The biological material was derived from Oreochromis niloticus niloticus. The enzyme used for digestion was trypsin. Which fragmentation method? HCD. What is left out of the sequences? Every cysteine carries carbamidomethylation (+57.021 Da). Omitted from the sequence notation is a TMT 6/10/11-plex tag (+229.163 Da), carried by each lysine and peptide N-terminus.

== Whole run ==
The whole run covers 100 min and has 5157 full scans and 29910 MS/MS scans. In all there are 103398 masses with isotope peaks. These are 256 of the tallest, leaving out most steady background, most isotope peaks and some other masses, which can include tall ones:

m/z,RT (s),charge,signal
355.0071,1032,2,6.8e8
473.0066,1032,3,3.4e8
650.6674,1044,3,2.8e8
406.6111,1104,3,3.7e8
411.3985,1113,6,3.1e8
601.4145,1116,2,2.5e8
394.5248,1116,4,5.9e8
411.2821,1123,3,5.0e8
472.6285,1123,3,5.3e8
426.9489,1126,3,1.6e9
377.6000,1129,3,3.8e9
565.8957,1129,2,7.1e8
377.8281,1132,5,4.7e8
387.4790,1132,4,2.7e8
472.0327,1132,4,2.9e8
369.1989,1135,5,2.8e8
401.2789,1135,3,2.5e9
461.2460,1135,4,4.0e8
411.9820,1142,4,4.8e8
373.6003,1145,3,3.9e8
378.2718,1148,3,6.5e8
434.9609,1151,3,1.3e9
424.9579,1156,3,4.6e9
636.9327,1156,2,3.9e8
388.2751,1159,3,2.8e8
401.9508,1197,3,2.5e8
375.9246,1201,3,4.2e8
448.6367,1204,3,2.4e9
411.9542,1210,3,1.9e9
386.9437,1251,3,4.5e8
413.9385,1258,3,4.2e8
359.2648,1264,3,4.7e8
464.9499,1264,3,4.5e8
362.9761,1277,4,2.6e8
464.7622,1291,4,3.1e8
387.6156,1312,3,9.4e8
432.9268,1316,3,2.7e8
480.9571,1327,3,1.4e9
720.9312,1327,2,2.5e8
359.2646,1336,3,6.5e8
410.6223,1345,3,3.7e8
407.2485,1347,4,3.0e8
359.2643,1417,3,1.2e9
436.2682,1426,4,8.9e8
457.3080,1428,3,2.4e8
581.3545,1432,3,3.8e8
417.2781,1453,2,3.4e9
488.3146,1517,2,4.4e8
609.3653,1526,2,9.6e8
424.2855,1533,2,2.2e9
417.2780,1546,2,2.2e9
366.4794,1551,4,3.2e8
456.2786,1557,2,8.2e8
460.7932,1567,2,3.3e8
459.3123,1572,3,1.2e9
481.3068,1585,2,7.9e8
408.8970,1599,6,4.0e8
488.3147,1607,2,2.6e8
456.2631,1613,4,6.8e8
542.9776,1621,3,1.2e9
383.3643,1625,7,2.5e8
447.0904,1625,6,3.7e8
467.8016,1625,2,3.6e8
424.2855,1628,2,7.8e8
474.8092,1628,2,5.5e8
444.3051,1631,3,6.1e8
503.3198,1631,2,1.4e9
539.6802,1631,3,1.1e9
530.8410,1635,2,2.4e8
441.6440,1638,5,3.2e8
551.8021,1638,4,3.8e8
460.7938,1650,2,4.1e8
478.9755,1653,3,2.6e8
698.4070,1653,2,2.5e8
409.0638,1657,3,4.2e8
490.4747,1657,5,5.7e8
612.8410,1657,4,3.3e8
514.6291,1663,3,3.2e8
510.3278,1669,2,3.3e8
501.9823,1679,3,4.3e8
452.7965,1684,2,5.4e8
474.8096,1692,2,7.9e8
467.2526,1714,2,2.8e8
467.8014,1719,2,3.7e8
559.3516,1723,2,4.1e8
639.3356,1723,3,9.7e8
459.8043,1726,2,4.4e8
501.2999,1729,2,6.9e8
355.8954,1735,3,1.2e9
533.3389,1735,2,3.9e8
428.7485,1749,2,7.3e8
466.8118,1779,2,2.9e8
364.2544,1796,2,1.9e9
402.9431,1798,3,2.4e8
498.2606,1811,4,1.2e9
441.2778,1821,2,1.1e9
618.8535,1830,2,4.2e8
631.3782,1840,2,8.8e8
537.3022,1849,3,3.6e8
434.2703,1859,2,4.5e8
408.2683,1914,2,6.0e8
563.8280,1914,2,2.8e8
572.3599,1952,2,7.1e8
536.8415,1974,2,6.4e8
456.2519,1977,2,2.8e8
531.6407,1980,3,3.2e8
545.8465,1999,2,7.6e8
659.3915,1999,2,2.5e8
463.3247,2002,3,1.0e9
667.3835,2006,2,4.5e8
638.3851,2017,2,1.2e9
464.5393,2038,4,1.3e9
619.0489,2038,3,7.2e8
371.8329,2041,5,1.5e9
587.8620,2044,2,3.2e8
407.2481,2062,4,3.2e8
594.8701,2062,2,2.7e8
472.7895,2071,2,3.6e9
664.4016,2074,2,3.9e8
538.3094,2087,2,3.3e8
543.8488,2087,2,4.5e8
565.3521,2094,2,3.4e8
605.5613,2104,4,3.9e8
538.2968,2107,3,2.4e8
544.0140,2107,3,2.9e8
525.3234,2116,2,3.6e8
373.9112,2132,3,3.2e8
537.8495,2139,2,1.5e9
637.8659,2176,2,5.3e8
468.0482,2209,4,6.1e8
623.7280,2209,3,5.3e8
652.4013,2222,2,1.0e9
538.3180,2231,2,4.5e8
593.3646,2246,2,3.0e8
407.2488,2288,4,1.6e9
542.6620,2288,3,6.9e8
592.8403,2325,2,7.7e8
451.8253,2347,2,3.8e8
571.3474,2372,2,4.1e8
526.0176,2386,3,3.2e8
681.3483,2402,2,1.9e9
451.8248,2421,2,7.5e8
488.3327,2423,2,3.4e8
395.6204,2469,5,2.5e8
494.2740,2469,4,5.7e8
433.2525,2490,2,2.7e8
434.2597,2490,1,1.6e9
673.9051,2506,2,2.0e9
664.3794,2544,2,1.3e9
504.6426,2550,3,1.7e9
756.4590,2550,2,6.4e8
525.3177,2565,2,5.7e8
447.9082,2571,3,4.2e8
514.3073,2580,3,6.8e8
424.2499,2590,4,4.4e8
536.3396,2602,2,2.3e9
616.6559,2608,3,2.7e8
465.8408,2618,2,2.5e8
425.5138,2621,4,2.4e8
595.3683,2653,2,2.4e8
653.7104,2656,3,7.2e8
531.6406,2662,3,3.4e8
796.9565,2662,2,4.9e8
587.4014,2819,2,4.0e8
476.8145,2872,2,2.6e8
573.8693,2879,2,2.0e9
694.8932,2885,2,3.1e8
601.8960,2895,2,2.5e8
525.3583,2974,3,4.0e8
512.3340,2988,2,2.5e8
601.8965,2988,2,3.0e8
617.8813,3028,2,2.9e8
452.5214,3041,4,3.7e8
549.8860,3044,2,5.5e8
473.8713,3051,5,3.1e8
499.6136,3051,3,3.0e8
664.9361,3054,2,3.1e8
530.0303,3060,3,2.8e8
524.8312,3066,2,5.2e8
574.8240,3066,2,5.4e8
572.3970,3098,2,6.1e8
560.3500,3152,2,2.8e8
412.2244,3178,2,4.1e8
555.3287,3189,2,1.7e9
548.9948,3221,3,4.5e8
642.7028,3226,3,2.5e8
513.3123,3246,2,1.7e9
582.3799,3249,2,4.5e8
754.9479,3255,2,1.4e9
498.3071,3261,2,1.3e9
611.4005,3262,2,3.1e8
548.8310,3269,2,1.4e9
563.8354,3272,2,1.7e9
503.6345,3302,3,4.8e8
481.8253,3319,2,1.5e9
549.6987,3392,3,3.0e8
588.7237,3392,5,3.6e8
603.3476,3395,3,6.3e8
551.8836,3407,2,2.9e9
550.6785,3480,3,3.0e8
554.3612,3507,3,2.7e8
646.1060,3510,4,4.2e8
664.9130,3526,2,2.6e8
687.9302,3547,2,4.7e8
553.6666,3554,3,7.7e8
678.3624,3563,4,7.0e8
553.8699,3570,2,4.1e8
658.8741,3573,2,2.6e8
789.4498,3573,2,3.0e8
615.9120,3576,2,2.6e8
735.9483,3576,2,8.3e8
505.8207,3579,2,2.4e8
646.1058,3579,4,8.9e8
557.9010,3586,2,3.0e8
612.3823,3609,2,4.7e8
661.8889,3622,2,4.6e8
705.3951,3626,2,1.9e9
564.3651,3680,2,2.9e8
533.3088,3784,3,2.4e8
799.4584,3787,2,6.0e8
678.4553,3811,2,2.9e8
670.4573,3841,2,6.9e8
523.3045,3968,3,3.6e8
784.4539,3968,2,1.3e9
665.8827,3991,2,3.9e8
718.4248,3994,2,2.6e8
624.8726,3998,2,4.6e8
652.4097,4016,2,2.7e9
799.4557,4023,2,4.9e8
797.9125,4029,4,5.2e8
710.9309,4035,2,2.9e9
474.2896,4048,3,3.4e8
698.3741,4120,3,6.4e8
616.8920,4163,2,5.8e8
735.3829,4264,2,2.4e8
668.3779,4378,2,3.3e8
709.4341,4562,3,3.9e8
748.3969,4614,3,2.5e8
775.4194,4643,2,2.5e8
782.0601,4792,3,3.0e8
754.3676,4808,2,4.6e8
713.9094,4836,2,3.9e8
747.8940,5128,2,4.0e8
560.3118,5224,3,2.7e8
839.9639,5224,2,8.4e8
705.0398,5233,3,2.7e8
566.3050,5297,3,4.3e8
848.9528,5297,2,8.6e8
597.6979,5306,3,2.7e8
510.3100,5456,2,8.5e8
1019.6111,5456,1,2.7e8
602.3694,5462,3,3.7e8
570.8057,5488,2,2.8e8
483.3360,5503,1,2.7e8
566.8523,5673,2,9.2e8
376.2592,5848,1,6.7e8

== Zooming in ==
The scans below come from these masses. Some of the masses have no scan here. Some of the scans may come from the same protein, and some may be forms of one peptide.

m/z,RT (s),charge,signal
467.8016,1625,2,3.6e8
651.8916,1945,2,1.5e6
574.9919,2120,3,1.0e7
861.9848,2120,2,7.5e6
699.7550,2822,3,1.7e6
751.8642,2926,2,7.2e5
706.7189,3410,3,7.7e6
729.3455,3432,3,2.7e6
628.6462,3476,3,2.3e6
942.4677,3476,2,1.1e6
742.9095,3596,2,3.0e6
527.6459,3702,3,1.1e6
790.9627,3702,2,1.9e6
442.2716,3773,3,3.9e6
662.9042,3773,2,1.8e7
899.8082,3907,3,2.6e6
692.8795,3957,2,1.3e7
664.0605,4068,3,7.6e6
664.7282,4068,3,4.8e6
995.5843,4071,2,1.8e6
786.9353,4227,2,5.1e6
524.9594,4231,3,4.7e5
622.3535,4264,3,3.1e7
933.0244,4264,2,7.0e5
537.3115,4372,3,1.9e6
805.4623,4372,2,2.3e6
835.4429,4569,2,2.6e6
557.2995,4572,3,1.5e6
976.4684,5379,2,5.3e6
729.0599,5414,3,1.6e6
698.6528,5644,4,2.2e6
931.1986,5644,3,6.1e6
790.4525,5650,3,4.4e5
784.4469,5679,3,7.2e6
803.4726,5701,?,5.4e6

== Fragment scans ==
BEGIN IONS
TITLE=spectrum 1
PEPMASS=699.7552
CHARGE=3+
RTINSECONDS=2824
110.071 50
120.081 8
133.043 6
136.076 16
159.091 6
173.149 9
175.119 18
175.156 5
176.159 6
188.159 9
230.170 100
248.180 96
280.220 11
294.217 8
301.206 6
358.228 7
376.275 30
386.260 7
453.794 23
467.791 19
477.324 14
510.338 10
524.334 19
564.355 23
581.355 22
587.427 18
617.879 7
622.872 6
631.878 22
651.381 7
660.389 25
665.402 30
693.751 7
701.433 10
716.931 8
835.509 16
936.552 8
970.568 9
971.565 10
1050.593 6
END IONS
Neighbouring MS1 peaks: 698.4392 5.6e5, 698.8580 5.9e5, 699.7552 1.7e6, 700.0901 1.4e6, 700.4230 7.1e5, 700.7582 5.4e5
Labelled peaks: y1 at 376.28; y2 at 477.32; y3 at 564.36; y4 at 665.40; y6 at 835.51; y7 at 936.55; y8 at 1050.59; b1 at 587.43; b1++ at 294.22; b3++ at 386.26; b4++ at 467.79; b5++ at 524.33; b6++ at 581.36; b7++ at 631.88; b8++ at 660.39; b9++ at 716.93; b7-H2O++ at 622.87; b8-H2O++ at 651.38; prec-H2O+++ at 693.75; Imm-Y at 136.08; cleaved tag at 230.17
Top hit: KPSYLNTGLTSTK (prob. 0.99)
Protein: ADAM metallopeptidase domain 17a (ADAM17, I3J730)

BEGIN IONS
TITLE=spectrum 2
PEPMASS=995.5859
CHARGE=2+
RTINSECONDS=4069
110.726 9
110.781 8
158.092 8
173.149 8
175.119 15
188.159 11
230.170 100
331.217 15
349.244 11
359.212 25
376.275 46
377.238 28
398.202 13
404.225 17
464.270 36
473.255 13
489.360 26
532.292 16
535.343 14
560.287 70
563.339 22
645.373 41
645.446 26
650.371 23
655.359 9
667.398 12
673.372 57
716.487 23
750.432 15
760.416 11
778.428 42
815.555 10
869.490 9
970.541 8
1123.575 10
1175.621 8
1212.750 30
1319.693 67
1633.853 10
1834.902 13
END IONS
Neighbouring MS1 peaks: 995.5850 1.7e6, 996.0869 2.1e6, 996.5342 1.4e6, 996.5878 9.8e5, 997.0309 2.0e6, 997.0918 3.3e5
Labelled peaks: y1 at 376.28; y2 at 489.36; y4 at 645.45; y5 at 716.49; y6 at 815.56; y10 at 1212.75; b1 at 377.24; b2 at 464.27; b3 at 563.34; b4 at 650.37; b5 at 778.43; b9 at 1175.62; b5-H2O at 760.42; a1 at 349.24; a3 at 535.34; a5 at 750.43; internal-QPTA at 398.20; cleaved tag at 230.17
Top hit: FSVSQPTAQVAGVLK (prob. 0.99)
Protein: F-actin-capping protein subunit alpha (capza1a, A0A669BUY7)
Another precursor seems to contribute: EGGSIPVTLTFQEATGR (2+, m/z 996.53): y1 at 175.12; y4 at 404.23; b3 at 473.26; b4 at 560.29; b5 at 673.37; b7 at 869.49; b8 at 970.54; y10 at 1123.58; y12 at 1319.69; y16 at 1633.85

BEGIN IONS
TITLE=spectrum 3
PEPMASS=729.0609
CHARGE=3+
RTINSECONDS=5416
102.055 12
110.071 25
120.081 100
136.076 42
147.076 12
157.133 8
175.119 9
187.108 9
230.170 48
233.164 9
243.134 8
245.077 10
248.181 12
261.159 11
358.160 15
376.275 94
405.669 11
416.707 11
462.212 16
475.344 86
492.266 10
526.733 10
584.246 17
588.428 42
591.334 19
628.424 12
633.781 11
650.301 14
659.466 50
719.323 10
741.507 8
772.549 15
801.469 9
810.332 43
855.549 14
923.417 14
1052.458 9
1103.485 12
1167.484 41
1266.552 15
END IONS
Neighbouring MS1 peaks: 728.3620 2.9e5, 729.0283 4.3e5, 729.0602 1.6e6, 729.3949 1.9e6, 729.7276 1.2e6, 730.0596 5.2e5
Labelled peaks: y1 at 376.28; y2 at 475.34; y3 at 588.43; y4 at 659.47; y5 at 772.55; b4 at 650.30; b5 at 810.33; b6 at 923.42; b7 at 1052.46; b8 at 1167.48; b9 at 1266.55; b8-CH4SO at 1103.49; internal-FL-CO at 233.16; internal-LE at 243.13; internal-ED at 245.08; internal-FL at 261.16; internal-LED at 358.16; Imm-E at 102.06; Imm-F at 120.08; cleaved tag at 230.17
Top hit: EM[Oxidation]SGCLEDVFLAIVK (prob. 0.99)
Protein: Annexin (ANXA4, I3J673)

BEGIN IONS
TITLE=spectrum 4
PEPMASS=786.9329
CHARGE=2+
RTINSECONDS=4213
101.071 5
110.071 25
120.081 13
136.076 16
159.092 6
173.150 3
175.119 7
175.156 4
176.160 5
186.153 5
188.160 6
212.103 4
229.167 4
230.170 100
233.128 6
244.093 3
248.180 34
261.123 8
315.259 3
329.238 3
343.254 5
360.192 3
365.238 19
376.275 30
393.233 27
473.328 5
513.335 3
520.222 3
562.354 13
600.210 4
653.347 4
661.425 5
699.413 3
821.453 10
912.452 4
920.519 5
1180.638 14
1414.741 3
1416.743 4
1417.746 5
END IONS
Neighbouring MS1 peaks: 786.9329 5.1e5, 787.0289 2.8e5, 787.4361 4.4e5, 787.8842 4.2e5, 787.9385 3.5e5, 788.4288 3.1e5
Labelled peaks: y1 at 376.28; y2 at 562.35; y3 at 661.43; y4 at 821.45; y5 at 920.52; y7 at 1180.64; b1 at 393.23; b3 at 653.35; b5 at 912.45; a1 at 365.24; internal-PYV at 360.19; internal-PYVC at 520.22; Imm-Y at 136.08; Imm-W at 159.09; cleaved tag at 230.17
Top hit: YPYVCVWK (prob. 0.99)
Protein: Ladderlectin (LOC100690771, I3K9E4)

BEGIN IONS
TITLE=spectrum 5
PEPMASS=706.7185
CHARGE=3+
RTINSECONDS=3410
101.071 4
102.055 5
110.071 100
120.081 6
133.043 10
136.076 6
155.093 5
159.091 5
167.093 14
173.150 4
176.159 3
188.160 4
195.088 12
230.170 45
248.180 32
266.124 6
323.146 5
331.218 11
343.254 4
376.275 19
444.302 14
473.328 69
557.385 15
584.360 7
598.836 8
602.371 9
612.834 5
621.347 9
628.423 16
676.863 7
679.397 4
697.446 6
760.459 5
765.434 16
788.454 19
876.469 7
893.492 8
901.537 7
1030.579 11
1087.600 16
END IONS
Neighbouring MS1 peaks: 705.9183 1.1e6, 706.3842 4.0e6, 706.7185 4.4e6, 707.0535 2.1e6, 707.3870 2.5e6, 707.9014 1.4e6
Labelled peaks: y1 at 376.28; y2 at 473.33; y3 at 602.37; y4 at 765.43; y5 at 893.49; b1 at 331.22; b2 at 444.30; b3 at 557.39; b4 at 628.42; b5 at 788.45; b6 at 901.54; b7 at 1030.58; b8 at 1087.60; b9++ at 612.83; b10++ at 676.86; y3-H2O at 584.36; y5-NH3 at 876.47; a5 at 760.46; internal-GH-CO at 167.09; internal-GH at 195.09; internal-HQ at 266.12; internal-GHQ at 323.15; Imm-Q at 101.07; Imm-E at 102.06; Imm-H at 110.07; Imm-C(cam) at 133.04; Imm-Y at 136.08; cleaved tag at 230.17
Top hit: TIIACIEGHQYEPK isolated at M+1 (prob. 0.99)
Protein: F-actin-capping protein subunit alpha (capza1a, A0A669BUY7)

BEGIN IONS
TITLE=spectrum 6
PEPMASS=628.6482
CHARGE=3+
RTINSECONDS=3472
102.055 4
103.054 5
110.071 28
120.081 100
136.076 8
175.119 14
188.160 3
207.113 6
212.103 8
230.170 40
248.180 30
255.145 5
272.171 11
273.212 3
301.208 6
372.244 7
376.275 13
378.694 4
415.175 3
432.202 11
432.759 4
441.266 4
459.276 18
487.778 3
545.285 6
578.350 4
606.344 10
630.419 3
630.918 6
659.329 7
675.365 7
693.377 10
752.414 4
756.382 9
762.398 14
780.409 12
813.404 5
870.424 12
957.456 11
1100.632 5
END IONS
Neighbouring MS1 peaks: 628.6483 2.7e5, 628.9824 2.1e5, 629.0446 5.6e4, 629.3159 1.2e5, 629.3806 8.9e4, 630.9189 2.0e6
Labelled peaks: y1 at 175.12; y2 at 272.17; y3 at 432.20; y4 at 545.29; y5 at 659.33; y6 at 756.38; y6++ at 378.69; y7 at 813.40; y8 at 870.42; y9 at 957.46; b1 at 301.21; b2 at 372.24; b3 at 459.28; b4 at 606.34; b5 at 693.38; b6 at 780.41; y2-NH3 at 255.15; y3-NH3 at 415.18; b3-H2O at 441.27; b5-H2O at 675.37; b6-H2O at 762.40; a1 at 273.21; a4 at 578.35; a6 at 752.41; internal-PN at 212.10; Imm-F at 120.08; cleaved tag at 230.17
Top hit: AASFSSFSGGPNICPR (prob. 0.99)
Protein: a variant or close relative of Cysteine-rich protein 2 (CRIP2, A0A669CC32)

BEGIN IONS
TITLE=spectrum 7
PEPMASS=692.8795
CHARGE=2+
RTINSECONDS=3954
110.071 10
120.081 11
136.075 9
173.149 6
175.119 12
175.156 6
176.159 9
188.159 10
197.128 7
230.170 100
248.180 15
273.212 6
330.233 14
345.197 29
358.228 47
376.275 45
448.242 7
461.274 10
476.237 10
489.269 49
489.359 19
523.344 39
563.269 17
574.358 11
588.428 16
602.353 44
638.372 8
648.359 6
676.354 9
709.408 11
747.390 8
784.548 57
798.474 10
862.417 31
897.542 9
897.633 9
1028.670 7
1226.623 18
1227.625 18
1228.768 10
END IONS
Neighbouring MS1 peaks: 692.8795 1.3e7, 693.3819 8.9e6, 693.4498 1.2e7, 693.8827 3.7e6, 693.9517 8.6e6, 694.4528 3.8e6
Labelled peaks: y1 at 376.28; y2 at 523.34; y3 at 638.37; y4 at 709.41; b1 at 345.20; b2 at 476.24; b3 at 563.27; b4 at 676.35; b5 at 747.39; b6 at 862.42; a2 at 448.24; a4 at 648.36; Imm-F at 120.08; cleaved tag at 230.17
Top hit: DMSLADFK (prob. 0.99)
Protein: Thioredoxin-dependent peroxide reductase, mitochondrial (PRDX3, I3JVX4)
Another precursor seems to contribute: QMLPVVLK (2+, m/z 693.45): b2 at 489.27; y2 at 489.36; y3 at 588.43; b3 at 602.35; y5 at 784.55; b5 at 798.47; b6 at 897.54; y6 at 897.63; y7 at 1028.67

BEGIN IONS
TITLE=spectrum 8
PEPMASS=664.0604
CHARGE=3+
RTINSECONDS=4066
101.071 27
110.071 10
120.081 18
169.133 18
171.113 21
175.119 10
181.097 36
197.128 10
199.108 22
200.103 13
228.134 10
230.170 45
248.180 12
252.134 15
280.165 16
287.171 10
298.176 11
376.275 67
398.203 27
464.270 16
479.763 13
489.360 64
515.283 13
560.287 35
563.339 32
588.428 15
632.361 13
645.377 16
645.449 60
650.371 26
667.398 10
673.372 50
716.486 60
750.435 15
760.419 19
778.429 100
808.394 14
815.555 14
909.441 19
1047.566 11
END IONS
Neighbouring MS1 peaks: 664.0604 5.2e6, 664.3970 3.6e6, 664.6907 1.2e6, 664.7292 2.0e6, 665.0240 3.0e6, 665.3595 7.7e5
Same neutral mass as scan 2, in a different charge state and at about the same time. The peaks in common include scan 2's b3, b4, b5, y1, y2, y4, y5 and y6.
Labelled peaks: y1 at 376.28; y2 at 489.36; y3 at 588.43; y4 at 645.45; y5 at 716.49; y6 at 815.56; b2 at 464.27; b3 at 563.34; b4 at 650.37; b5 at 778.43; b8 at 1047.57; b4-H2O at 632.36; b5-H2O at 760.42; a5 at 750.44; internal-VA at 171.11; internal-PT-H2O at 181.10; internal-PT at 199.11; internal-AQ at 200.10; internal-QV at 228.13; internal-QPTA at 398.20; Imm-Q at 101.07; Imm-F at 120.08; cleaved tag at 230.17
Top hit: FSVSQPTAQVAGVLK (prob. 0.99)
Protein: F-actin-capping protein subunit alpha (capza1a, A0A669BUY7)
Another precursor seems to contribute: EGGSIPVTLTFQEATGR (3+, m/z 664.69): y1 at 175.12; b4 at 560.29; b5 at 673.37; y7 at 808.39; y8 at 909.44

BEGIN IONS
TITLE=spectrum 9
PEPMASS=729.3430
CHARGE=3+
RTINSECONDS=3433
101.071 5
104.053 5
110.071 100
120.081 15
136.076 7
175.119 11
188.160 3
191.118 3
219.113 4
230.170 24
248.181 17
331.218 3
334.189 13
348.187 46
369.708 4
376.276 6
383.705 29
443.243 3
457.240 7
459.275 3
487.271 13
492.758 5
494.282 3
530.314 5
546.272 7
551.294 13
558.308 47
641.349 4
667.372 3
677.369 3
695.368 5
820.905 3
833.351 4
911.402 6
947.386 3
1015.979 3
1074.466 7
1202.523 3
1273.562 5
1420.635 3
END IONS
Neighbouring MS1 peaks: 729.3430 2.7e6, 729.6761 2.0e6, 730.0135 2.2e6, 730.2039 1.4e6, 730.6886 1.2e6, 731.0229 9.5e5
Labelled peaks: y1 at 175.12; y4 at 551.29; y7 at 911.40; y8 at 1074.47; y9 at 1202.52; y10 at 1273.56; y11 at 1420.64; b3 at 487.27; b4 at 558.31; b5 at 695.37; b5++ at 348.19; b6++ at 383.71; b7++ at 457.24; b8++ at 492.76; a1 at 331.22; a3 at 459.28; a4 at 530.31; a5 at 667.37; internal-AF-CO at 191.12; internal-AF at 219.11; Imm-Q at 101.07; Imm-M at 104.05; Imm-H at 110.07; Imm-F at 120.08; Imm-Y at 136.08; cleaved tag at 230.17
Top hit: EGAAHAFAQYNMDQFTR (prob. 0.99)
Protein: F-actin-capping protein subunit alpha (capza1a, A0A669BUY7)

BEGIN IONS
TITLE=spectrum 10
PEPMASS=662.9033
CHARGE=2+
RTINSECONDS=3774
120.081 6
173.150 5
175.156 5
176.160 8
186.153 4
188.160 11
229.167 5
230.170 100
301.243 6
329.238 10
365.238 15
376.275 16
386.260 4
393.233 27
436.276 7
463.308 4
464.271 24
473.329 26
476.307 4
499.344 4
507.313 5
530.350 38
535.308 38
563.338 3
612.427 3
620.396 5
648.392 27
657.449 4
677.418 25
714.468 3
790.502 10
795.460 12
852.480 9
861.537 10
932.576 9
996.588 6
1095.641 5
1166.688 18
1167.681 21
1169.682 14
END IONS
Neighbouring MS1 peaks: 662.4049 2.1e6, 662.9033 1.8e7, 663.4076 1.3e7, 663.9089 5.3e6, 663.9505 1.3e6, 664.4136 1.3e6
Labelled peaks: y1 at 376.28; y2 at 473.33; y3 at 530.35; y4 at 677.42; y5 at 790.50; y6 at 861.54; y7 at 932.58; b1 at 393.23; b2 at 464.27; b3 at 535.31; b4 at 648.39; b5 at 795.46; b6 at 852.48; a1 at 365.24; a2 at 436.28; a3 at 507.31; a4 at 620.40; Imm-F at 120.08; cleaved tag at 230.17
Top hit: YAALFGPK (prob. 0.99)
Protein: Cysteine-rich protein 2 (CRIP2, A0A669CC32)

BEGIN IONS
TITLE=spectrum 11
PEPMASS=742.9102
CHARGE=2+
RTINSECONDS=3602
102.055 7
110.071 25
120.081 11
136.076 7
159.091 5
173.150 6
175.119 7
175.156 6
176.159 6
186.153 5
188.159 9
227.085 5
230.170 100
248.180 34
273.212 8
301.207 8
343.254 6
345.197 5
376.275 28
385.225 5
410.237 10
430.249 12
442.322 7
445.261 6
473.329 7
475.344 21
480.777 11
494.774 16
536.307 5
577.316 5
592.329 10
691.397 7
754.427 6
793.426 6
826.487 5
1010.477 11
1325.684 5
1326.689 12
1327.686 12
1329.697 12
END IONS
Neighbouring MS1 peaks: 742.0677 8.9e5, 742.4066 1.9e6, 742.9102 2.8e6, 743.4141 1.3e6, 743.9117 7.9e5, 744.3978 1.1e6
Labelled peaks: y1 at 376.28; y2 at 475.34; b1 at 301.21; b2 at 430.25; b3 at 577.32; b7 at 1010.48; a1 at 273.21; Imm-E at 102.06; Imm-F at 120.08; cleaved tag at 230.17
Top hit: AEFGNFDVK (prob. 0.99)
Protein: PHD finger protein 6 (PHF6, I3KM21)

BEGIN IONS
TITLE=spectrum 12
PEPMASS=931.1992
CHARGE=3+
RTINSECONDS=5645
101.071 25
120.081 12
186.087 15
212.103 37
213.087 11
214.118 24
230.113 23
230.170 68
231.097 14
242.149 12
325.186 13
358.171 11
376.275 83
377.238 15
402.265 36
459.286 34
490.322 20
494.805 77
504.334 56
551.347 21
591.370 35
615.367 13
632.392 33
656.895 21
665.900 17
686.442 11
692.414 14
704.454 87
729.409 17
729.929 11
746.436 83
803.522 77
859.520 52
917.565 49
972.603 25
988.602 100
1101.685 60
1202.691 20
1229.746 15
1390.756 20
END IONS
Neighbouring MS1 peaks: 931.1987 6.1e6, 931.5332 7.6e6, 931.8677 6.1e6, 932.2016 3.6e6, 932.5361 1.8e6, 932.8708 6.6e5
Labelled peaks: y1 at 376.28; y2 at 504.33; y3 at 632.39; y4 at 746.44; y5 at 859.52; y6 at 972.60; y8 at 1202.69; y10 at 1390.76; b1 at 377.24; b2 at 490.32; b3 at 591.37; b4 at 704.45; b5 at 803.52; b6 at 917.57; b7 at 988.60; b8 at 1101.69; b9 at 1229.75; y3-NH3 at 615.37; y4-NH3 at 729.41; b4-H2O at 686.44; internal-NA at 186.09; internal-QT-H2O at 212.10; internal-TE-H2O at 213.09; internal-VN at 214.12; internal-QT at 230.11; internal-TE at 231.10; internal-IQ at 242.15; internal-QTAG at 358.17; Imm-Q at 101.07; Imm-F at 120.08; cleaved tag at 230.17
Top hit: FITLVNAIQTAGMTELLNQQK (prob. 0.99)
Protein: Transforming growth factor-beta-induced protein ig-h3 (TGFBI, I3IZC2)

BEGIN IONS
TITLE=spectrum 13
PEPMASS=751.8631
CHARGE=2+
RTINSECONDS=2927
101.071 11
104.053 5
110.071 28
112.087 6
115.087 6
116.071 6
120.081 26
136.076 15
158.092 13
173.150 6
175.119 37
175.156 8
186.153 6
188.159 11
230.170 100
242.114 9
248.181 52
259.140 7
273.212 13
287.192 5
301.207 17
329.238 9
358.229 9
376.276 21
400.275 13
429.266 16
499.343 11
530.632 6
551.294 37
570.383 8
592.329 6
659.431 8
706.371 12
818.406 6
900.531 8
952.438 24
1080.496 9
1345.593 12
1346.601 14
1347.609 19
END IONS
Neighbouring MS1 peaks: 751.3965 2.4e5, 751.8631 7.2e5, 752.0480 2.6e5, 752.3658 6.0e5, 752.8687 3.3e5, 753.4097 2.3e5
Labelled peaks: y1 at 175.12; y4 at 551.29; b1 at 301.21; b2 at 429.27; b3 at 592.33; b4 at 706.37; b6 at 952.44; b7 at 1080.50; y1-NH3 at 158.09; y2-NH3 at 259.14; a1 at 273.21; Imm-Q at 101.07; Imm-M at 104.05; Imm-R-NH3 at 112.09; Imm-F at 120.08; Imm-Y at 136.08; cleaved tag at 230.17
Top hit: AQYNMDQFTR (prob. 0.99)
Protein: F-actin-capping protein subunit alpha (capza1a, A0A669BUY7)

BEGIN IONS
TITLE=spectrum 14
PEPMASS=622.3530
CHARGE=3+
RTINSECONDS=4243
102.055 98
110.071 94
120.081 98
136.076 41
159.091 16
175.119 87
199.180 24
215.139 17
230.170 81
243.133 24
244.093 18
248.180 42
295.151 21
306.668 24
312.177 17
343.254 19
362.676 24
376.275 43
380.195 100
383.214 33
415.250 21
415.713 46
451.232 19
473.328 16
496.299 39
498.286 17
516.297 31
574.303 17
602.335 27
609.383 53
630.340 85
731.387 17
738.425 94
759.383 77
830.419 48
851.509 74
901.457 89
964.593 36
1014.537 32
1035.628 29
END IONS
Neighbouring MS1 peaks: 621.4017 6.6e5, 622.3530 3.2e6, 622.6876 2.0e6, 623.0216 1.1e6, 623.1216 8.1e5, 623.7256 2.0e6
Labelled peaks: y1 at 175.12; y2 at 312.18; y3 at 383.21; y4 at 496.30; y5 at 609.38; y6 at 738.43; y7 at 851.51; y8 at 964.59; y9 at 1035.63; b3 at 415.25; b4 at 516.30; b5 at 630.34; b6 at 759.38; b7 at 830.42; b8 at 901.46; b9 at 1014.54; y2-NH3 at 295.15; b4-H2O at 498.29; a6 at 731.39; internal-IE-CO at 215.14; internal-IE at 243.13; internal-NE at 244.09; Imm-E at 102.06; Imm-H at 110.07; cleaved tag at 230.17
Top hit: GAGTNEAALIEILAHR (prob. 0.99)
Protein: Annexin (ANXA4, I3J673)

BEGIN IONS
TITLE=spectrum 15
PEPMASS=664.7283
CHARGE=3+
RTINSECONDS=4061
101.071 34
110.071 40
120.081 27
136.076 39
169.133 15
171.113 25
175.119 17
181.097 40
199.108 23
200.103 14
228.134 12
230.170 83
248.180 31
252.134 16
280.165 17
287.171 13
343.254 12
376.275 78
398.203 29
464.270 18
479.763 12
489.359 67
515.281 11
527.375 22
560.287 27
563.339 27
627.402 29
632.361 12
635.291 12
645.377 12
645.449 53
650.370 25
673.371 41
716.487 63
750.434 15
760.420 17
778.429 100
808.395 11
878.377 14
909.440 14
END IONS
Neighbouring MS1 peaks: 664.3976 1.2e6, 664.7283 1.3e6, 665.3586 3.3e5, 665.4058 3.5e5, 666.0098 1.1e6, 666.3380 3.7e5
Labelled peaks: y1 at 376.28; y2 at 489.36; y4 at 645.45; y5 at 716.49; b2 at 464.27; b3 at 563.34; b4 at 650.37; b5 at 778.43; b4-H2O at 632.36; b5-H2O at 760.42; a5 at 750.43; internal-VA at 171.11; internal-PT-H2O at 181.10; internal-PT at 199.11; internal-AQ at 200.10; internal-QV at 228.13; internal-QPTA at 398.20; Imm-Q at 101.07; Imm-F at 120.08; cleaved tag at 230.17
Top hit: FSVSQPTAQVAGVLK isolated at M+2 (prob. 0.95)
Protein: F-actin-capping protein subunit alpha (capza1a, A0A669BUY7)

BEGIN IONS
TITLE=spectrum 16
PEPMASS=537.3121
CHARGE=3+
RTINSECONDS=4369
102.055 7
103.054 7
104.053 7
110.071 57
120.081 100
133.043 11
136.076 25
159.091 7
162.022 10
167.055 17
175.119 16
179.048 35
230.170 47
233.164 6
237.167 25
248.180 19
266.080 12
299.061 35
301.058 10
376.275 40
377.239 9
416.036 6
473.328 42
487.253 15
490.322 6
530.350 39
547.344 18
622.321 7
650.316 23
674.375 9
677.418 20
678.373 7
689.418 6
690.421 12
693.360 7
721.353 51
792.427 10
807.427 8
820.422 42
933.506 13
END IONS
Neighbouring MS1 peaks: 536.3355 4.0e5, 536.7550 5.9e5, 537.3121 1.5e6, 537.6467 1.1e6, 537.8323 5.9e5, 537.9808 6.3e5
Labelled peaks: y1 at 376.28; y2 at 473.33; y2++ at 237.17; y3 at 530.35; y4 at 677.42; b2 at 487.25; b3 at 650.32; b4 at 721.35; b5 at 820.42; b6 at 933.51; a3 at 622.32; a4 at 693.36; a5 at 792.43; Imm-F at 120.08; Imm-C(cam) at 133.04; Imm-Y at 136.08; cleaved tag at 230.17
Top hit: PCYAVLFGPK (prob. 0.99)
Protein: Cysteine-rich protein 2 (CRIP2, A0A669CC32)

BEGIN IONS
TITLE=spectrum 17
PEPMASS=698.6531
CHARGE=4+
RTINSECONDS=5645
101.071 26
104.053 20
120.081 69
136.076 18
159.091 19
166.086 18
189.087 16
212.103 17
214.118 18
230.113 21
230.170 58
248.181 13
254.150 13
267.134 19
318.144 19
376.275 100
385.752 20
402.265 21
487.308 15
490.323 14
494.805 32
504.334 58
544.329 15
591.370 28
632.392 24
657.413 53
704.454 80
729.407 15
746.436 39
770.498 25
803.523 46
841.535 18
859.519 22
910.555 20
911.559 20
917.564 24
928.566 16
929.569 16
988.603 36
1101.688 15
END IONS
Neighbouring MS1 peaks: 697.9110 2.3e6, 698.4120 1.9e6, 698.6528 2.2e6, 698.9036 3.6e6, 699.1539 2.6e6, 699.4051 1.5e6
Same neutral mass as scan 12, in a different charge state and at about the same time. Recurring here: scan 12's b6, b7, b8, y1, y2, y3, y4 and y5.
Labelled peaks: y1 at 376.28; y2 at 504.33; y3 at 632.39; y4 at 746.44; y5 at 859.52; b2 at 490.32; b3 at 591.37; b4 at 704.45; b5 at 803.52; b6 at 917.56; b7 at 988.60; b8 at 1101.69; y2-NH3 at 487.31; y4-NH3 at 729.41; internal-QT-H2O at 212.10; internal-VN at 214.12; internal-QT at 230.11; Imm-Q at 101.07; Imm-M at 104.05; Imm-F at 120.08; cleaved tag at 230.17
Top hit: FITLVNAIQTAGMTELLNQQK (prob. 0.99)
Protein: Transforming growth factor-beta-induced protein ig-h3 (TGFBI, I3IZC2)

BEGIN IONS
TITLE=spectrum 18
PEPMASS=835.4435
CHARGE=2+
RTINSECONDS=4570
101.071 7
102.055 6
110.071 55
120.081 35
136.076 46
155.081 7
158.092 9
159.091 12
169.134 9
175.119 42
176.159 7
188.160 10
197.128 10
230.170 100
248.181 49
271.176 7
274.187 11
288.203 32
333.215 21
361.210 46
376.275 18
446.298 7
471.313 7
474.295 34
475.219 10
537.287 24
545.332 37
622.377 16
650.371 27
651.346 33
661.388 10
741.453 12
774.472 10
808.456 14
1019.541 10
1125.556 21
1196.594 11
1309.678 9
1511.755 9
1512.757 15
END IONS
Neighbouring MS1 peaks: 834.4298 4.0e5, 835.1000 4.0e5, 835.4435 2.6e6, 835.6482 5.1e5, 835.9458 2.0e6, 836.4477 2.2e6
Labelled peaks: y1 at 175.12; y2 at 288.20; y5 at 651.35; y9 at 1125.56; y10 at 1196.59; y11 at 1309.68; b1 at 361.21; b2 at 474.30; b3 at 545.33; b5 at 741.45; b7 at 1019.54; y1-NH3 at 158.09; y2-NH3 at 271.18; a1 at 333.22; a2 at 446.30; internal-PV-CO at 169.13; internal-PV at 197.13; internal-PVYD at 475.22; Imm-E at 102.06; Imm-Y at 136.08; cleaved tag at 230.17
Top hit: MLAPVYDAYELR (prob. 0.99)
Protein: Annexin (ANXA4, I3J673)

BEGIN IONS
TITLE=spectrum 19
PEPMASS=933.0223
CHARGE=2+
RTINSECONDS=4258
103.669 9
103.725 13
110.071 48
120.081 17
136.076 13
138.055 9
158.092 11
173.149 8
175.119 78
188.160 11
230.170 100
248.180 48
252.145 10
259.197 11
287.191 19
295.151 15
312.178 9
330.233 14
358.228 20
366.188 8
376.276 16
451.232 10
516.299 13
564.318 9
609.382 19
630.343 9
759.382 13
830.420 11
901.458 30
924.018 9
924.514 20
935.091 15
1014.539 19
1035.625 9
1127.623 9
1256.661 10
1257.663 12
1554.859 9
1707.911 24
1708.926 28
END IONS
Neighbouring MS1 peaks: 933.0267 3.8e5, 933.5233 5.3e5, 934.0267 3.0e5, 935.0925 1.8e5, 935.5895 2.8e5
Same neutral mass as scan 14, at another charge and at about the same time. Shared peaks include that scan's b6, b7, b8, b9, y1, y2, y5 and y9.
Labelled peaks: y1 at 175.12; y2 at 312.18; y5 at 609.38; y9 at 1035.63; b1 at 287.19; b2 at 358.23; b4 at 516.30; b5 at 630.34; b6 at 759.38; b7 at 830.42; b8 at 901.46; b9 at 1014.54; b10 at 1127.62; b11 at 1256.66; y1-NH3 at 158.09; y2-NH3 at 295.15; y3-NH3 at 366.19; a1 at 259.20; a2 at 330.23; prec-H2O++ at 924.02; prec-NH3++ at 924.51; Imm-H at 110.07; cleaved tag at 230.17; b11 13C at 1257.66
Top hit: GAGTNEAALIEILAHR (prob. 0.99)
Protein: Annexin (ANXA4, I3J673)

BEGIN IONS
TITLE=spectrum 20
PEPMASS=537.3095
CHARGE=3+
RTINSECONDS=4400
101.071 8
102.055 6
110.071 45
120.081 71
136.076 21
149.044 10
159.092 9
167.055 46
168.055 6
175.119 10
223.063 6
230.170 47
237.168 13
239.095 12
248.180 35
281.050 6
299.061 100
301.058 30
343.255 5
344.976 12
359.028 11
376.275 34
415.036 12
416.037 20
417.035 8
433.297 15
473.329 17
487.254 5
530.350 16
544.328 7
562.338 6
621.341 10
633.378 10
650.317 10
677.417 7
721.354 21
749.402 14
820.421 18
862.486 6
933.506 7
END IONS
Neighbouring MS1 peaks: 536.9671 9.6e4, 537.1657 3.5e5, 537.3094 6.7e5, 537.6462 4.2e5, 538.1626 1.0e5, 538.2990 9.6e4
The same precursor as scan 16. The peaks in common include scan 16's b4, b5, b6, y1, y2, y2++, y3 and y4.
Labelled peaks: y1 at 376.28; y2 at 473.33; y2++ at 237.17; y3 at 530.35; y4 at 677.42; y8++ at 562.34; b2 at 487.25; b3 at 650.32; b4 at 721.35; b5 at 820.42; b6 at 933.51; Imm-F at 120.08; Imm-Y at 136.08; cleaved tag at 230.17
Top hit: PCYAVLFGPK (prob. 0.99)
Protein: Cysteine-rich protein 2 (CRIP2, A0A669CC32)

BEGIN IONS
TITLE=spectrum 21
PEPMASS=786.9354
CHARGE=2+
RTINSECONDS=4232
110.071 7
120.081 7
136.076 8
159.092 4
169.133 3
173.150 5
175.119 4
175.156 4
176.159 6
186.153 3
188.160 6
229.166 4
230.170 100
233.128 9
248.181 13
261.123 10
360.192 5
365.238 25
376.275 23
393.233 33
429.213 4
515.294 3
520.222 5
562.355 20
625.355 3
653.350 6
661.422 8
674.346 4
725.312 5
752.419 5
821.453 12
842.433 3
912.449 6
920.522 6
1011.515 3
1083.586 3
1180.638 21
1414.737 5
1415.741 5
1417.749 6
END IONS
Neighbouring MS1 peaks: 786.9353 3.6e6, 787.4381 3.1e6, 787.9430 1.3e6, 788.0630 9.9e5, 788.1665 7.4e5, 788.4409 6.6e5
Same precursor as scan 4 and at about the same time. The peaks in common include scan 4's b3, b5, y1, y2, y3, y4, y5 and y7.
Labelled peaks: y1 at 376.28; y2 at 562.36; y3 at 661.42; y4 at 821.45; y5 at 920.52; y6 at 1083.59; y7 at 1180.64; b1 at 393.23; b3 at 653.35; b4 at 752.42; b5 at 912.45; b6 at 1011.52; a1 at 365.24; a3 at 625.36; internal-PY-CO at 233.13; internal-PY at 261.12; internal-PYV at 360.19; internal-PYVC at 520.22; Imm-Y at 136.08; Imm-W at 159.09; cleaved tag at 230.17
Top hit: YPYVCVWK (prob. 0.99)
Protein: Ladderlectin (LOC100690771, I3K9E4)

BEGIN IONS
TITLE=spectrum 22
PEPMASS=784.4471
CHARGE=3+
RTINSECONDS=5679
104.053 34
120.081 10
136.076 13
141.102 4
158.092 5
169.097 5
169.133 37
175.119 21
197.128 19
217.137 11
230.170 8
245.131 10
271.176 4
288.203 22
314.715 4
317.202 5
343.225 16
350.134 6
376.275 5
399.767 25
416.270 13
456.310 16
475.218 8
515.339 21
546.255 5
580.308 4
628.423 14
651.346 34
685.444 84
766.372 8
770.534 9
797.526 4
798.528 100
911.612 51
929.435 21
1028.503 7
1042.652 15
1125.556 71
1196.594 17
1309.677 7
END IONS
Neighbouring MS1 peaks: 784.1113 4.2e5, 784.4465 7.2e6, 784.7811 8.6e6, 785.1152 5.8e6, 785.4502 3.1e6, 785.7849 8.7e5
Relative to scan 18, this peptide measures about 681.45 Da heavier. Recurring here: scan 18's y1, y2, y5, y9, y10 and y11. Shifted by that mass: scan 18's b1 to 1042.65 (b8 here).
Labelled peaks: y1 at 175.12; y2 at 288.20; y4 at 580.31; y5 at 651.35; y6 at 766.37; y7 at 929.44; y8 at 1028.50; y9 at 1125.56; y10 at 1196.59; y11 at 1309.68; b1 at 317.20; b2 at 416.27; b3 at 515.34; b4 at 628.42; b5 at 685.44; b6 at 798.53; b7 at 911.61; b8 at 1042.65; y1-NH3 at 158.09; y2-NH3 at 271.18; a6 at 770.53; internal-AP-CO at 141.10; internal-AP at 169.10; internal-PV-CO at 169.13; internal-PV at 197.13; internal-LM-CO at 217.14; internal-LM at 245.13; internal-YDA at 350.13; internal-PVYD at 475.22; internal-PVYDA at 546.26; Imm-M at 104.05; Imm-Y at 136.08; cleaved tag at 230.17
Top hit: SVVLGLLMLAPVYDAYELR (prob. 0.99)
Protein: Annexin (ANXA4, I3J673)

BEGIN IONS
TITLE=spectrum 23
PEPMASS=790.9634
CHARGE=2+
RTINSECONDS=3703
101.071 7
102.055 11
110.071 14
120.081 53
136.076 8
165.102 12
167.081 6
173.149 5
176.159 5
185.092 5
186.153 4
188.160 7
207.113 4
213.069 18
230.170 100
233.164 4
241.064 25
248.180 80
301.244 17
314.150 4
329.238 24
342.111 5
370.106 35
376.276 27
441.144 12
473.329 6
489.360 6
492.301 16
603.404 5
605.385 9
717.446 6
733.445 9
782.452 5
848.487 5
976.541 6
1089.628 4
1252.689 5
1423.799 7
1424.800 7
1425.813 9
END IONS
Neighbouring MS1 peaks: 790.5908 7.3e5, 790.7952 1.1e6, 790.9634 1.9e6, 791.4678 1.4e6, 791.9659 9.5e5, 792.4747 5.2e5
Labelled peaks: y1 at 376.28; y2 at 489.36; y3 at 603.40; y4 at 717.45; y5 at 848.49; y6 at 976.54; y7 at 1089.63; y8 at 1252.69; b1 at 329.24; b2 at 492.30; b3 at 605.39; b4 at 733.45; a1 at 301.24; prec-NH3++ at 782.45; Imm-Q at 101.07; Imm-Y at 136.08; cleaved tag at 230.17
Top hit: VYLQMNNLK (prob. 0.99)
Protein: a variant or close relative of Ig-like domain-containing protein (A0A669CNP8)

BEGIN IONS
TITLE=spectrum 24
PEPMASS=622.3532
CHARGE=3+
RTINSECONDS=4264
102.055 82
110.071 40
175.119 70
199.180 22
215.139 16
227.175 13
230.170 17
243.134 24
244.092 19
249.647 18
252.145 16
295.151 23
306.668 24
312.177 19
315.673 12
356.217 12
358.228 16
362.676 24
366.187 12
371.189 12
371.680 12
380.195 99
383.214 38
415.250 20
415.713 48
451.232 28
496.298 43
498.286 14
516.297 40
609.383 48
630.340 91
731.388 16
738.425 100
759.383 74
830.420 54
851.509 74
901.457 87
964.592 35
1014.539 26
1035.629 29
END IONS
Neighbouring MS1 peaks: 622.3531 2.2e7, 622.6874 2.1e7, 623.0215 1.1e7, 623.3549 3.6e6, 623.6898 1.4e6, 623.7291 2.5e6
Same precursor as scan 14 and at about the same time. Shared peaks include that scan's y2, y3, y4, y5, y6, y7, y8 and y9.
Labelled peaks: y1 at 175.12; y2 at 312.18; y3 at 383.21; y4 at 496.30; y5 at 609.38; y6 at 738.43; y7 at 851.51; y8 at 964.59; y9 at 1035.63; b2 at 358.23; b3 at 415.25; b4 at 516.30; b5 at 630.34; b6 at 759.38; b7 at 830.42; b8 at 901.46; b9 at 1014.54; y2-NH3 at 295.15; y3-NH3 at 366.19; b4-H2O at 498.29; a6 at 731.39; internal-LI-CO at 199.18; internal-IE-CO at 215.14; internal-LI at 227.18; internal-IE at 243.13; internal-NE at 244.09; internal-LIE at 356.22; Imm-E at 102.06; Imm-H at 110.07; cleaved tag at 230.17
Top hit: GAGTNEAALIEILAHR (prob. 0.99)
Protein: Annexin (ANXA4, I3J673)

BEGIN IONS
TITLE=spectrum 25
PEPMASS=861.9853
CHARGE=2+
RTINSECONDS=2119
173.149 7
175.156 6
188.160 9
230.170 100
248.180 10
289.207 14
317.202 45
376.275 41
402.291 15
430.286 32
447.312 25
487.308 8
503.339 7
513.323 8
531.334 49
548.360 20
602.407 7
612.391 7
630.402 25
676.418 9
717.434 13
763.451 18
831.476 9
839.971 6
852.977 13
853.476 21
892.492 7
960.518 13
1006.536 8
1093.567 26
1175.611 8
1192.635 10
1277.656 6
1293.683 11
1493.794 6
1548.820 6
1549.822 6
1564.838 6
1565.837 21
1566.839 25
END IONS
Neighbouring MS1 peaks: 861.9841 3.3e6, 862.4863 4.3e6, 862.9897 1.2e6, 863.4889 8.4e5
Labelled peaks: y1 at 376.28; y2 at 447.31; y3 at 548.36; y4 at 676.42; y5 at 763.45; y6 at 892.49; y7 at 1006.54; y8 at 1093.57; y9 at 1192.64; y10 at 1293.68; b1 at 317.20; b2 at 430.29; b3 at 531.33; b4 at 630.40; b5 at 717.43; b6 at 831.48; b7 at 960.52; b9 at 1175.61; b3-H2O at 513.32; b4-H2O at 612.39; a1 at 289.21; a2 at 402.29; a3 at 503.34; a4 at 602.41; prec-H2O++ at 852.98; prec-NH3++ at 853.48; cleaved tag at 230.17
Top hit: SLTVSNESQTAK (prob. 0.99)
Protein: F-actin-capping protein subunit alpha (capza1a, A0A669BUY7)

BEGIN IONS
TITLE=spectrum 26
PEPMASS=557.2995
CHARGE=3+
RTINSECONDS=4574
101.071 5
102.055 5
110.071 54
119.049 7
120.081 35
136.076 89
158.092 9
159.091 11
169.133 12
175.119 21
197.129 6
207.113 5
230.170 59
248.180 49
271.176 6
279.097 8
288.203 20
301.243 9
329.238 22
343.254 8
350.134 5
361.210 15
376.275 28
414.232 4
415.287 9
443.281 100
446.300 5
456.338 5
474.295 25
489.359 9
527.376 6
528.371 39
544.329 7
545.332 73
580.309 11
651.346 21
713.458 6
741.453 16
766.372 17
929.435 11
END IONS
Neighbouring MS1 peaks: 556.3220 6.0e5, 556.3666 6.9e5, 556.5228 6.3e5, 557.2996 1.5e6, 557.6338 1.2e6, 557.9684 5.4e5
The same neutral mass as scan 18, at another charge and at about the same time. Recurring here: that scan's b1, b2, b3, b5, y1, y2 and y5.
Labelled peaks: y1 at 175.12; y2 at 288.20; y4 at 580.31; y5 at 651.35; y6 at 766.37; y7 at 929.44; b1 at 361.21; b2 at 474.30; b3 at 545.33; b5 at 741.45; y1-NH3 at 158.09; y2-NH3 at 271.18; a2 at 446.30; a5 at 713.46; internal-YDA at 350.13; Imm-E at 102.06; Imm-Y at 136.08; cleaved tag at 230.17
Top hit: MLAPVYDAYELR (prob. 0.99)
Protein: Annexin (ANXA4, I3J673)

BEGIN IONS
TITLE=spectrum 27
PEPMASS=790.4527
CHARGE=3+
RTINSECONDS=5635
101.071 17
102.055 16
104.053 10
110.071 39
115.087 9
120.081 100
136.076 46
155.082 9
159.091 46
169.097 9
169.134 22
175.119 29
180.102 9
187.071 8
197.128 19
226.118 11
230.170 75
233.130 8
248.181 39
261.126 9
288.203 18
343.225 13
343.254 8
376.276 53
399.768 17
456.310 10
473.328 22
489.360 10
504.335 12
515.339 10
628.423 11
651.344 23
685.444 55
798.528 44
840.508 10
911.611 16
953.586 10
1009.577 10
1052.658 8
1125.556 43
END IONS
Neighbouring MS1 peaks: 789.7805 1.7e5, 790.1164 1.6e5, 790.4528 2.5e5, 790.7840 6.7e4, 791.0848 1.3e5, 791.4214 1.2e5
Labelled peaks: y1 at 175.12; y2 at 288.20; y5 at 651.34; y9 at 1125.56; b3 at 515.34; b4 at 628.42; b5 at 685.44; b6 at 798.53; b7 at 911.61; Imm-E at 102.06; Imm-M at 104.05; Imm-Y at 136.08; cleaved tag at 230.17
Top hit: SVVLGLLM[Oxidation]LAPVYDAYELR isolated at M+2 (prob. 0.90)
Protein: Annexin (ANXA4, I3J673)

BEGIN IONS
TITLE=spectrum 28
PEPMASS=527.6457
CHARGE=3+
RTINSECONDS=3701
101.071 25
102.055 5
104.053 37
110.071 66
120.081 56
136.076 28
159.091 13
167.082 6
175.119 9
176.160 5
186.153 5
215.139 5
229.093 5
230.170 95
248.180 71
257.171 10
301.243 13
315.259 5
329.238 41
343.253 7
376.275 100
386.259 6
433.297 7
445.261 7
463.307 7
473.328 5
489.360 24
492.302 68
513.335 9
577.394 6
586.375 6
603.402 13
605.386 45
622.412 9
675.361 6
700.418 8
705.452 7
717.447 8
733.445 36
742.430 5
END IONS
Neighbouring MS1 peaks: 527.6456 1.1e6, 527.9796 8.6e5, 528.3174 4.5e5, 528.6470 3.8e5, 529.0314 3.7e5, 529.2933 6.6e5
The same neutral mass as scan 23, at another charge and at about the same time. Recurring here: that scan's b1, b2, b3, b4, y1, y2, y3 and y4.
Labelled peaks: y1 at 376.28; y2 at 489.36; y3 at 603.40; y4 at 717.45; b1 at 329.24; b2 at 492.30; b3 at 605.39; b4 at 733.45; y3-NH3 at 586.38; y4-NH3 at 700.42; a1 at 301.24; a3 at 577.39; a4 at 705.45; internal-NN at 229.09; Imm-Q at 101.07; Imm-M at 104.05; Imm-Y at 136.08; cleaved tag at 230.17
Top hit: VYLQMNNLK (prob. 0.99)
Protein: a variant or close relative of Ig-like domain-containing protein (A0A669CNP8)

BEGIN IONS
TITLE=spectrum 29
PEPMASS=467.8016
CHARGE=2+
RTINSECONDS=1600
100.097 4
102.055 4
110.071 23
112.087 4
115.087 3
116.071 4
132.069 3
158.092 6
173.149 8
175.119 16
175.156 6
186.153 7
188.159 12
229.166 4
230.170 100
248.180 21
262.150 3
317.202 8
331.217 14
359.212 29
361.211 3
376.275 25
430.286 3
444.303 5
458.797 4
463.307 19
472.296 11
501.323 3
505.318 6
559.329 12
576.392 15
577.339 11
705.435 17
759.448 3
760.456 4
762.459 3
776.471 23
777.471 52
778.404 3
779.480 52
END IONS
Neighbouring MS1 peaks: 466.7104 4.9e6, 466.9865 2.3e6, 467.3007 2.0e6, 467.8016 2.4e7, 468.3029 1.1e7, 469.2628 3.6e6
Labelled peaks: -
Top hit: unidentified

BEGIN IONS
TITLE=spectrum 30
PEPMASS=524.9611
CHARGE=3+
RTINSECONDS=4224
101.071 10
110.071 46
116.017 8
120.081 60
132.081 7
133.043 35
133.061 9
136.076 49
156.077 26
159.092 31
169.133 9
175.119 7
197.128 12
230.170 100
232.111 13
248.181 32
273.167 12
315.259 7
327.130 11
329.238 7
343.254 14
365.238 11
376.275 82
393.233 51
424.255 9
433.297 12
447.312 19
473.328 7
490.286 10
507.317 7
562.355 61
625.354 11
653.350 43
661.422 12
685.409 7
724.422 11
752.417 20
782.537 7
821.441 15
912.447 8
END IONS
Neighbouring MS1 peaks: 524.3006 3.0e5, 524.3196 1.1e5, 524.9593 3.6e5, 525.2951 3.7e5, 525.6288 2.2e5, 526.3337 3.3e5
The same neutral mass as scan 21, in a different charge state and at about the same time. Shared peaks include scan 21's b1, b3, b4, b5, y1, y2 and y3.
Labelled peaks: y1 at 376.28; y2 at 562.36; y3 at 661.42; b1 at 393.23; b2 at 490.29; b3 at 653.35; b4 at 752.42; b5 at 912.45; y2-NH3++ at 273.17; a1 at 365.24; a3 at 625.35; a4 at 724.42; Imm-C(cam) at 133.04; Imm-Y at 136.08; Imm-W at 159.09; cleaved tag at 230.17
Top hit: YPYVCVWK (prob. 0.99)
Protein: Ladderlectin (LOC100690771, I3K9E4)

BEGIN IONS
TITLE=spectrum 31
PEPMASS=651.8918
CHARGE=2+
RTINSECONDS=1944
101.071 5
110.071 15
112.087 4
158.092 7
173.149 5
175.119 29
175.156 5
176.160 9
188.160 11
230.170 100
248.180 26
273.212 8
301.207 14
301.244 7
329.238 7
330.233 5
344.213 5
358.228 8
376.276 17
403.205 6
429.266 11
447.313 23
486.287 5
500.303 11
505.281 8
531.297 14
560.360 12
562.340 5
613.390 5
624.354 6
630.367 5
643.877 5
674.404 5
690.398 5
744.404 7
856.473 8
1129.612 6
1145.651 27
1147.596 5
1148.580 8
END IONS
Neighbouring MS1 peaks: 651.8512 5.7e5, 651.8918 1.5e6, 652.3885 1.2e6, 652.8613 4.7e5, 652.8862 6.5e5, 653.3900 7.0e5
Labelled peaks: y1 at 376.28; y2 at 447.31; y3 at 562.34; y4 at 690.40; b1 at 301.21; b2 at 429.27; b3 at 500.30; b4 at 613.39; b6 at 856.47; a1 at 273.21; Imm-Q at 101.07; cleaved tag at 230.17
Top hit: AQAIQDAK (prob. 0.99)
Protein: Annexin (ANXA4, I3J673)

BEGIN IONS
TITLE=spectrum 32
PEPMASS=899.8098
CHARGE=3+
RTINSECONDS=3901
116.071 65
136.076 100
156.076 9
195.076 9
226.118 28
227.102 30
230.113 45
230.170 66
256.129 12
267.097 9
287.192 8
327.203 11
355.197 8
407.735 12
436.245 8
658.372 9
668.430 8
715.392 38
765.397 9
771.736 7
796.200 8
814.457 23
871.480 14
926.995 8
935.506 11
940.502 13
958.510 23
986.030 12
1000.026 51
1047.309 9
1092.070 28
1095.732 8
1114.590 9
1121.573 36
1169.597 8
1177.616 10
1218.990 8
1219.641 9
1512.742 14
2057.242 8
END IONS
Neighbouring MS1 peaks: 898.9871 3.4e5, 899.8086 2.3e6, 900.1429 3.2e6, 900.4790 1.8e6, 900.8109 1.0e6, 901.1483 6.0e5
Labelled peaks: y1 at 116.07; b1 at 287.19; b5 at 658.37; b6 at 715.39; b7 at 814.46; b8 at 871.48; b9 at 958.51; b10 at 1121.57; b13 at 1512.74; b14++ at 935.51; b15++ at 1000.03; b17++ at 1092.07; y2-H2O at 226.12; y2-NH3 at 227.10; b9-H2O at 940.50; b14-NH3++ at 927.00; internal-TQ at 230.11; internal-PSA at 256.13; internal-PSAV at 355.20; internal-YDKE at 765.40; Imm-Y at 136.08; cleaved tag at 230.17
Top hit: GVNTGGVGSYIYDKEPSAVTQP (prob. 0.99)
Protein: Cysteine-rich protein 2 (CRIP2, A0A669CC32)

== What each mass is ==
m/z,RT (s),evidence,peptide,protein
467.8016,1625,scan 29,unlabelled,-
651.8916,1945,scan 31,AQAIQDAK,ANXA4
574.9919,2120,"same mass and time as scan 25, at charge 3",SLTVSNESQTAK,capza1a
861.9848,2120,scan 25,SLTVSNESQTAK,capza1a
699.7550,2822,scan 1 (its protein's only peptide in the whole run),KPSYLNTGLTSTK,ADAM17 (rests on one peptide)
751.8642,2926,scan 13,AQYNMDQFTR,capza1a
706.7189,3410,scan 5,TIIACIEGHQYEPK isolated at M+1,capza1a
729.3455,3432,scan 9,EGAAHAFAQYNMDQFTR,capza1a
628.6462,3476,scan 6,AASFSSFSGGPNICPR,a variant or close relative of CRIP2
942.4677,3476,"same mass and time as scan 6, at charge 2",AASFSSFSGGPNICPR,a variant or close relative of CRIP2
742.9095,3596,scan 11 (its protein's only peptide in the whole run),AEFGNFDVK,PHF6 (rests on one peptide)
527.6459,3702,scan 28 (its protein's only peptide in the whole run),VYLQMNNLK,a variant or close relative of Ig-like domain-containing protein (A0A669CNP8) (rests on one peptide)
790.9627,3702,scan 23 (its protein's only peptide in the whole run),VYLQMNNLK,a variant or close relative of Ig-like domain-containing protein (A0A669CNP8) (rests on one peptide)
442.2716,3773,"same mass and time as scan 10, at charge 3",YAALFGPK,CRIP2
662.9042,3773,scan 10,YAALFGPK,CRIP2
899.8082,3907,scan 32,GVNTGGVGSYIYDKEPSAVTQP,CRIP2
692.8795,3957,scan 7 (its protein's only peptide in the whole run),DMSLADFK,PRDX3 (rests on one peptide)
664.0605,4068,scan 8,FSVSQPTAQVAGVLK,capza1a
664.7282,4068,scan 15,FSVSQPTAQVAGVLK isolated at M+2,capza1a
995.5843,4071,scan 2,FSVSQPTAQVAGVLK,capza1a
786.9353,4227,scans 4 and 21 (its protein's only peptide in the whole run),YPYVCVWK,Ladderlectin (I3K9E4) (rests on one peptide)
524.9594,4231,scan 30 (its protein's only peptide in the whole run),YPYVCVWK,Ladderlectin (I3K9E4) (rests on one peptide)
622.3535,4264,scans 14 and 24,GAGTNEAALIEILAHR,ANXA4
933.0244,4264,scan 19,GAGTNEAALIEILAHR,ANXA4
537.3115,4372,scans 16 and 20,PCYAVLFGPK,CRIP2
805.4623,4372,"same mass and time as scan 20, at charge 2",PCYAVLFGPK,CRIP2
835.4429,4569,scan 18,MLAPVYDAYELR,ANXA4
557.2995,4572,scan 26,MLAPVYDAYELR,ANXA4
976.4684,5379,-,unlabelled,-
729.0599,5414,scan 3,EM[Oxidation]SGCLEDVFLAIVK,ANXA4
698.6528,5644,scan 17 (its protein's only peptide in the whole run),FITLVNAIQTAGMTELLNQQK,TGFBI (rests on one peptide)
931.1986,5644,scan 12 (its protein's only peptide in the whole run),FITLVNAIQTAGMTELLNQQK,TGFBI (rests on one peptide)
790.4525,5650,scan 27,SVVLGLLM[Oxidation]LAPVYDAYELR isolated at M+2,ANXA4
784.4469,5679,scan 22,SVVLGLLMLAPVYDAYELR,ANXA4
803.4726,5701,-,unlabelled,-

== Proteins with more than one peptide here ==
- Scans 2, 5, 8, 9, 13, 15 and 25: 5 peptides of F-actin-capping protein subunit alpha (capza1a, A0A669BUY7). These scans cover residues 47-63, 152-165, 178-192 and 214-225 of its 285 residues.
- Scans 3, 14, 18, 19, 22, 24, 26, 27 and 31: 5 peptides of Annexin (ANXA4, I3J673). These scans cover residues 31-46, 80-98, 171-178 and 229-243 of its 320 residues.
- Scans 6, 10, 16, 20 and 32: 4 peptides of Cysteine-rich protein 2 (CRIP2, A0A669CC32) or of its close relatives.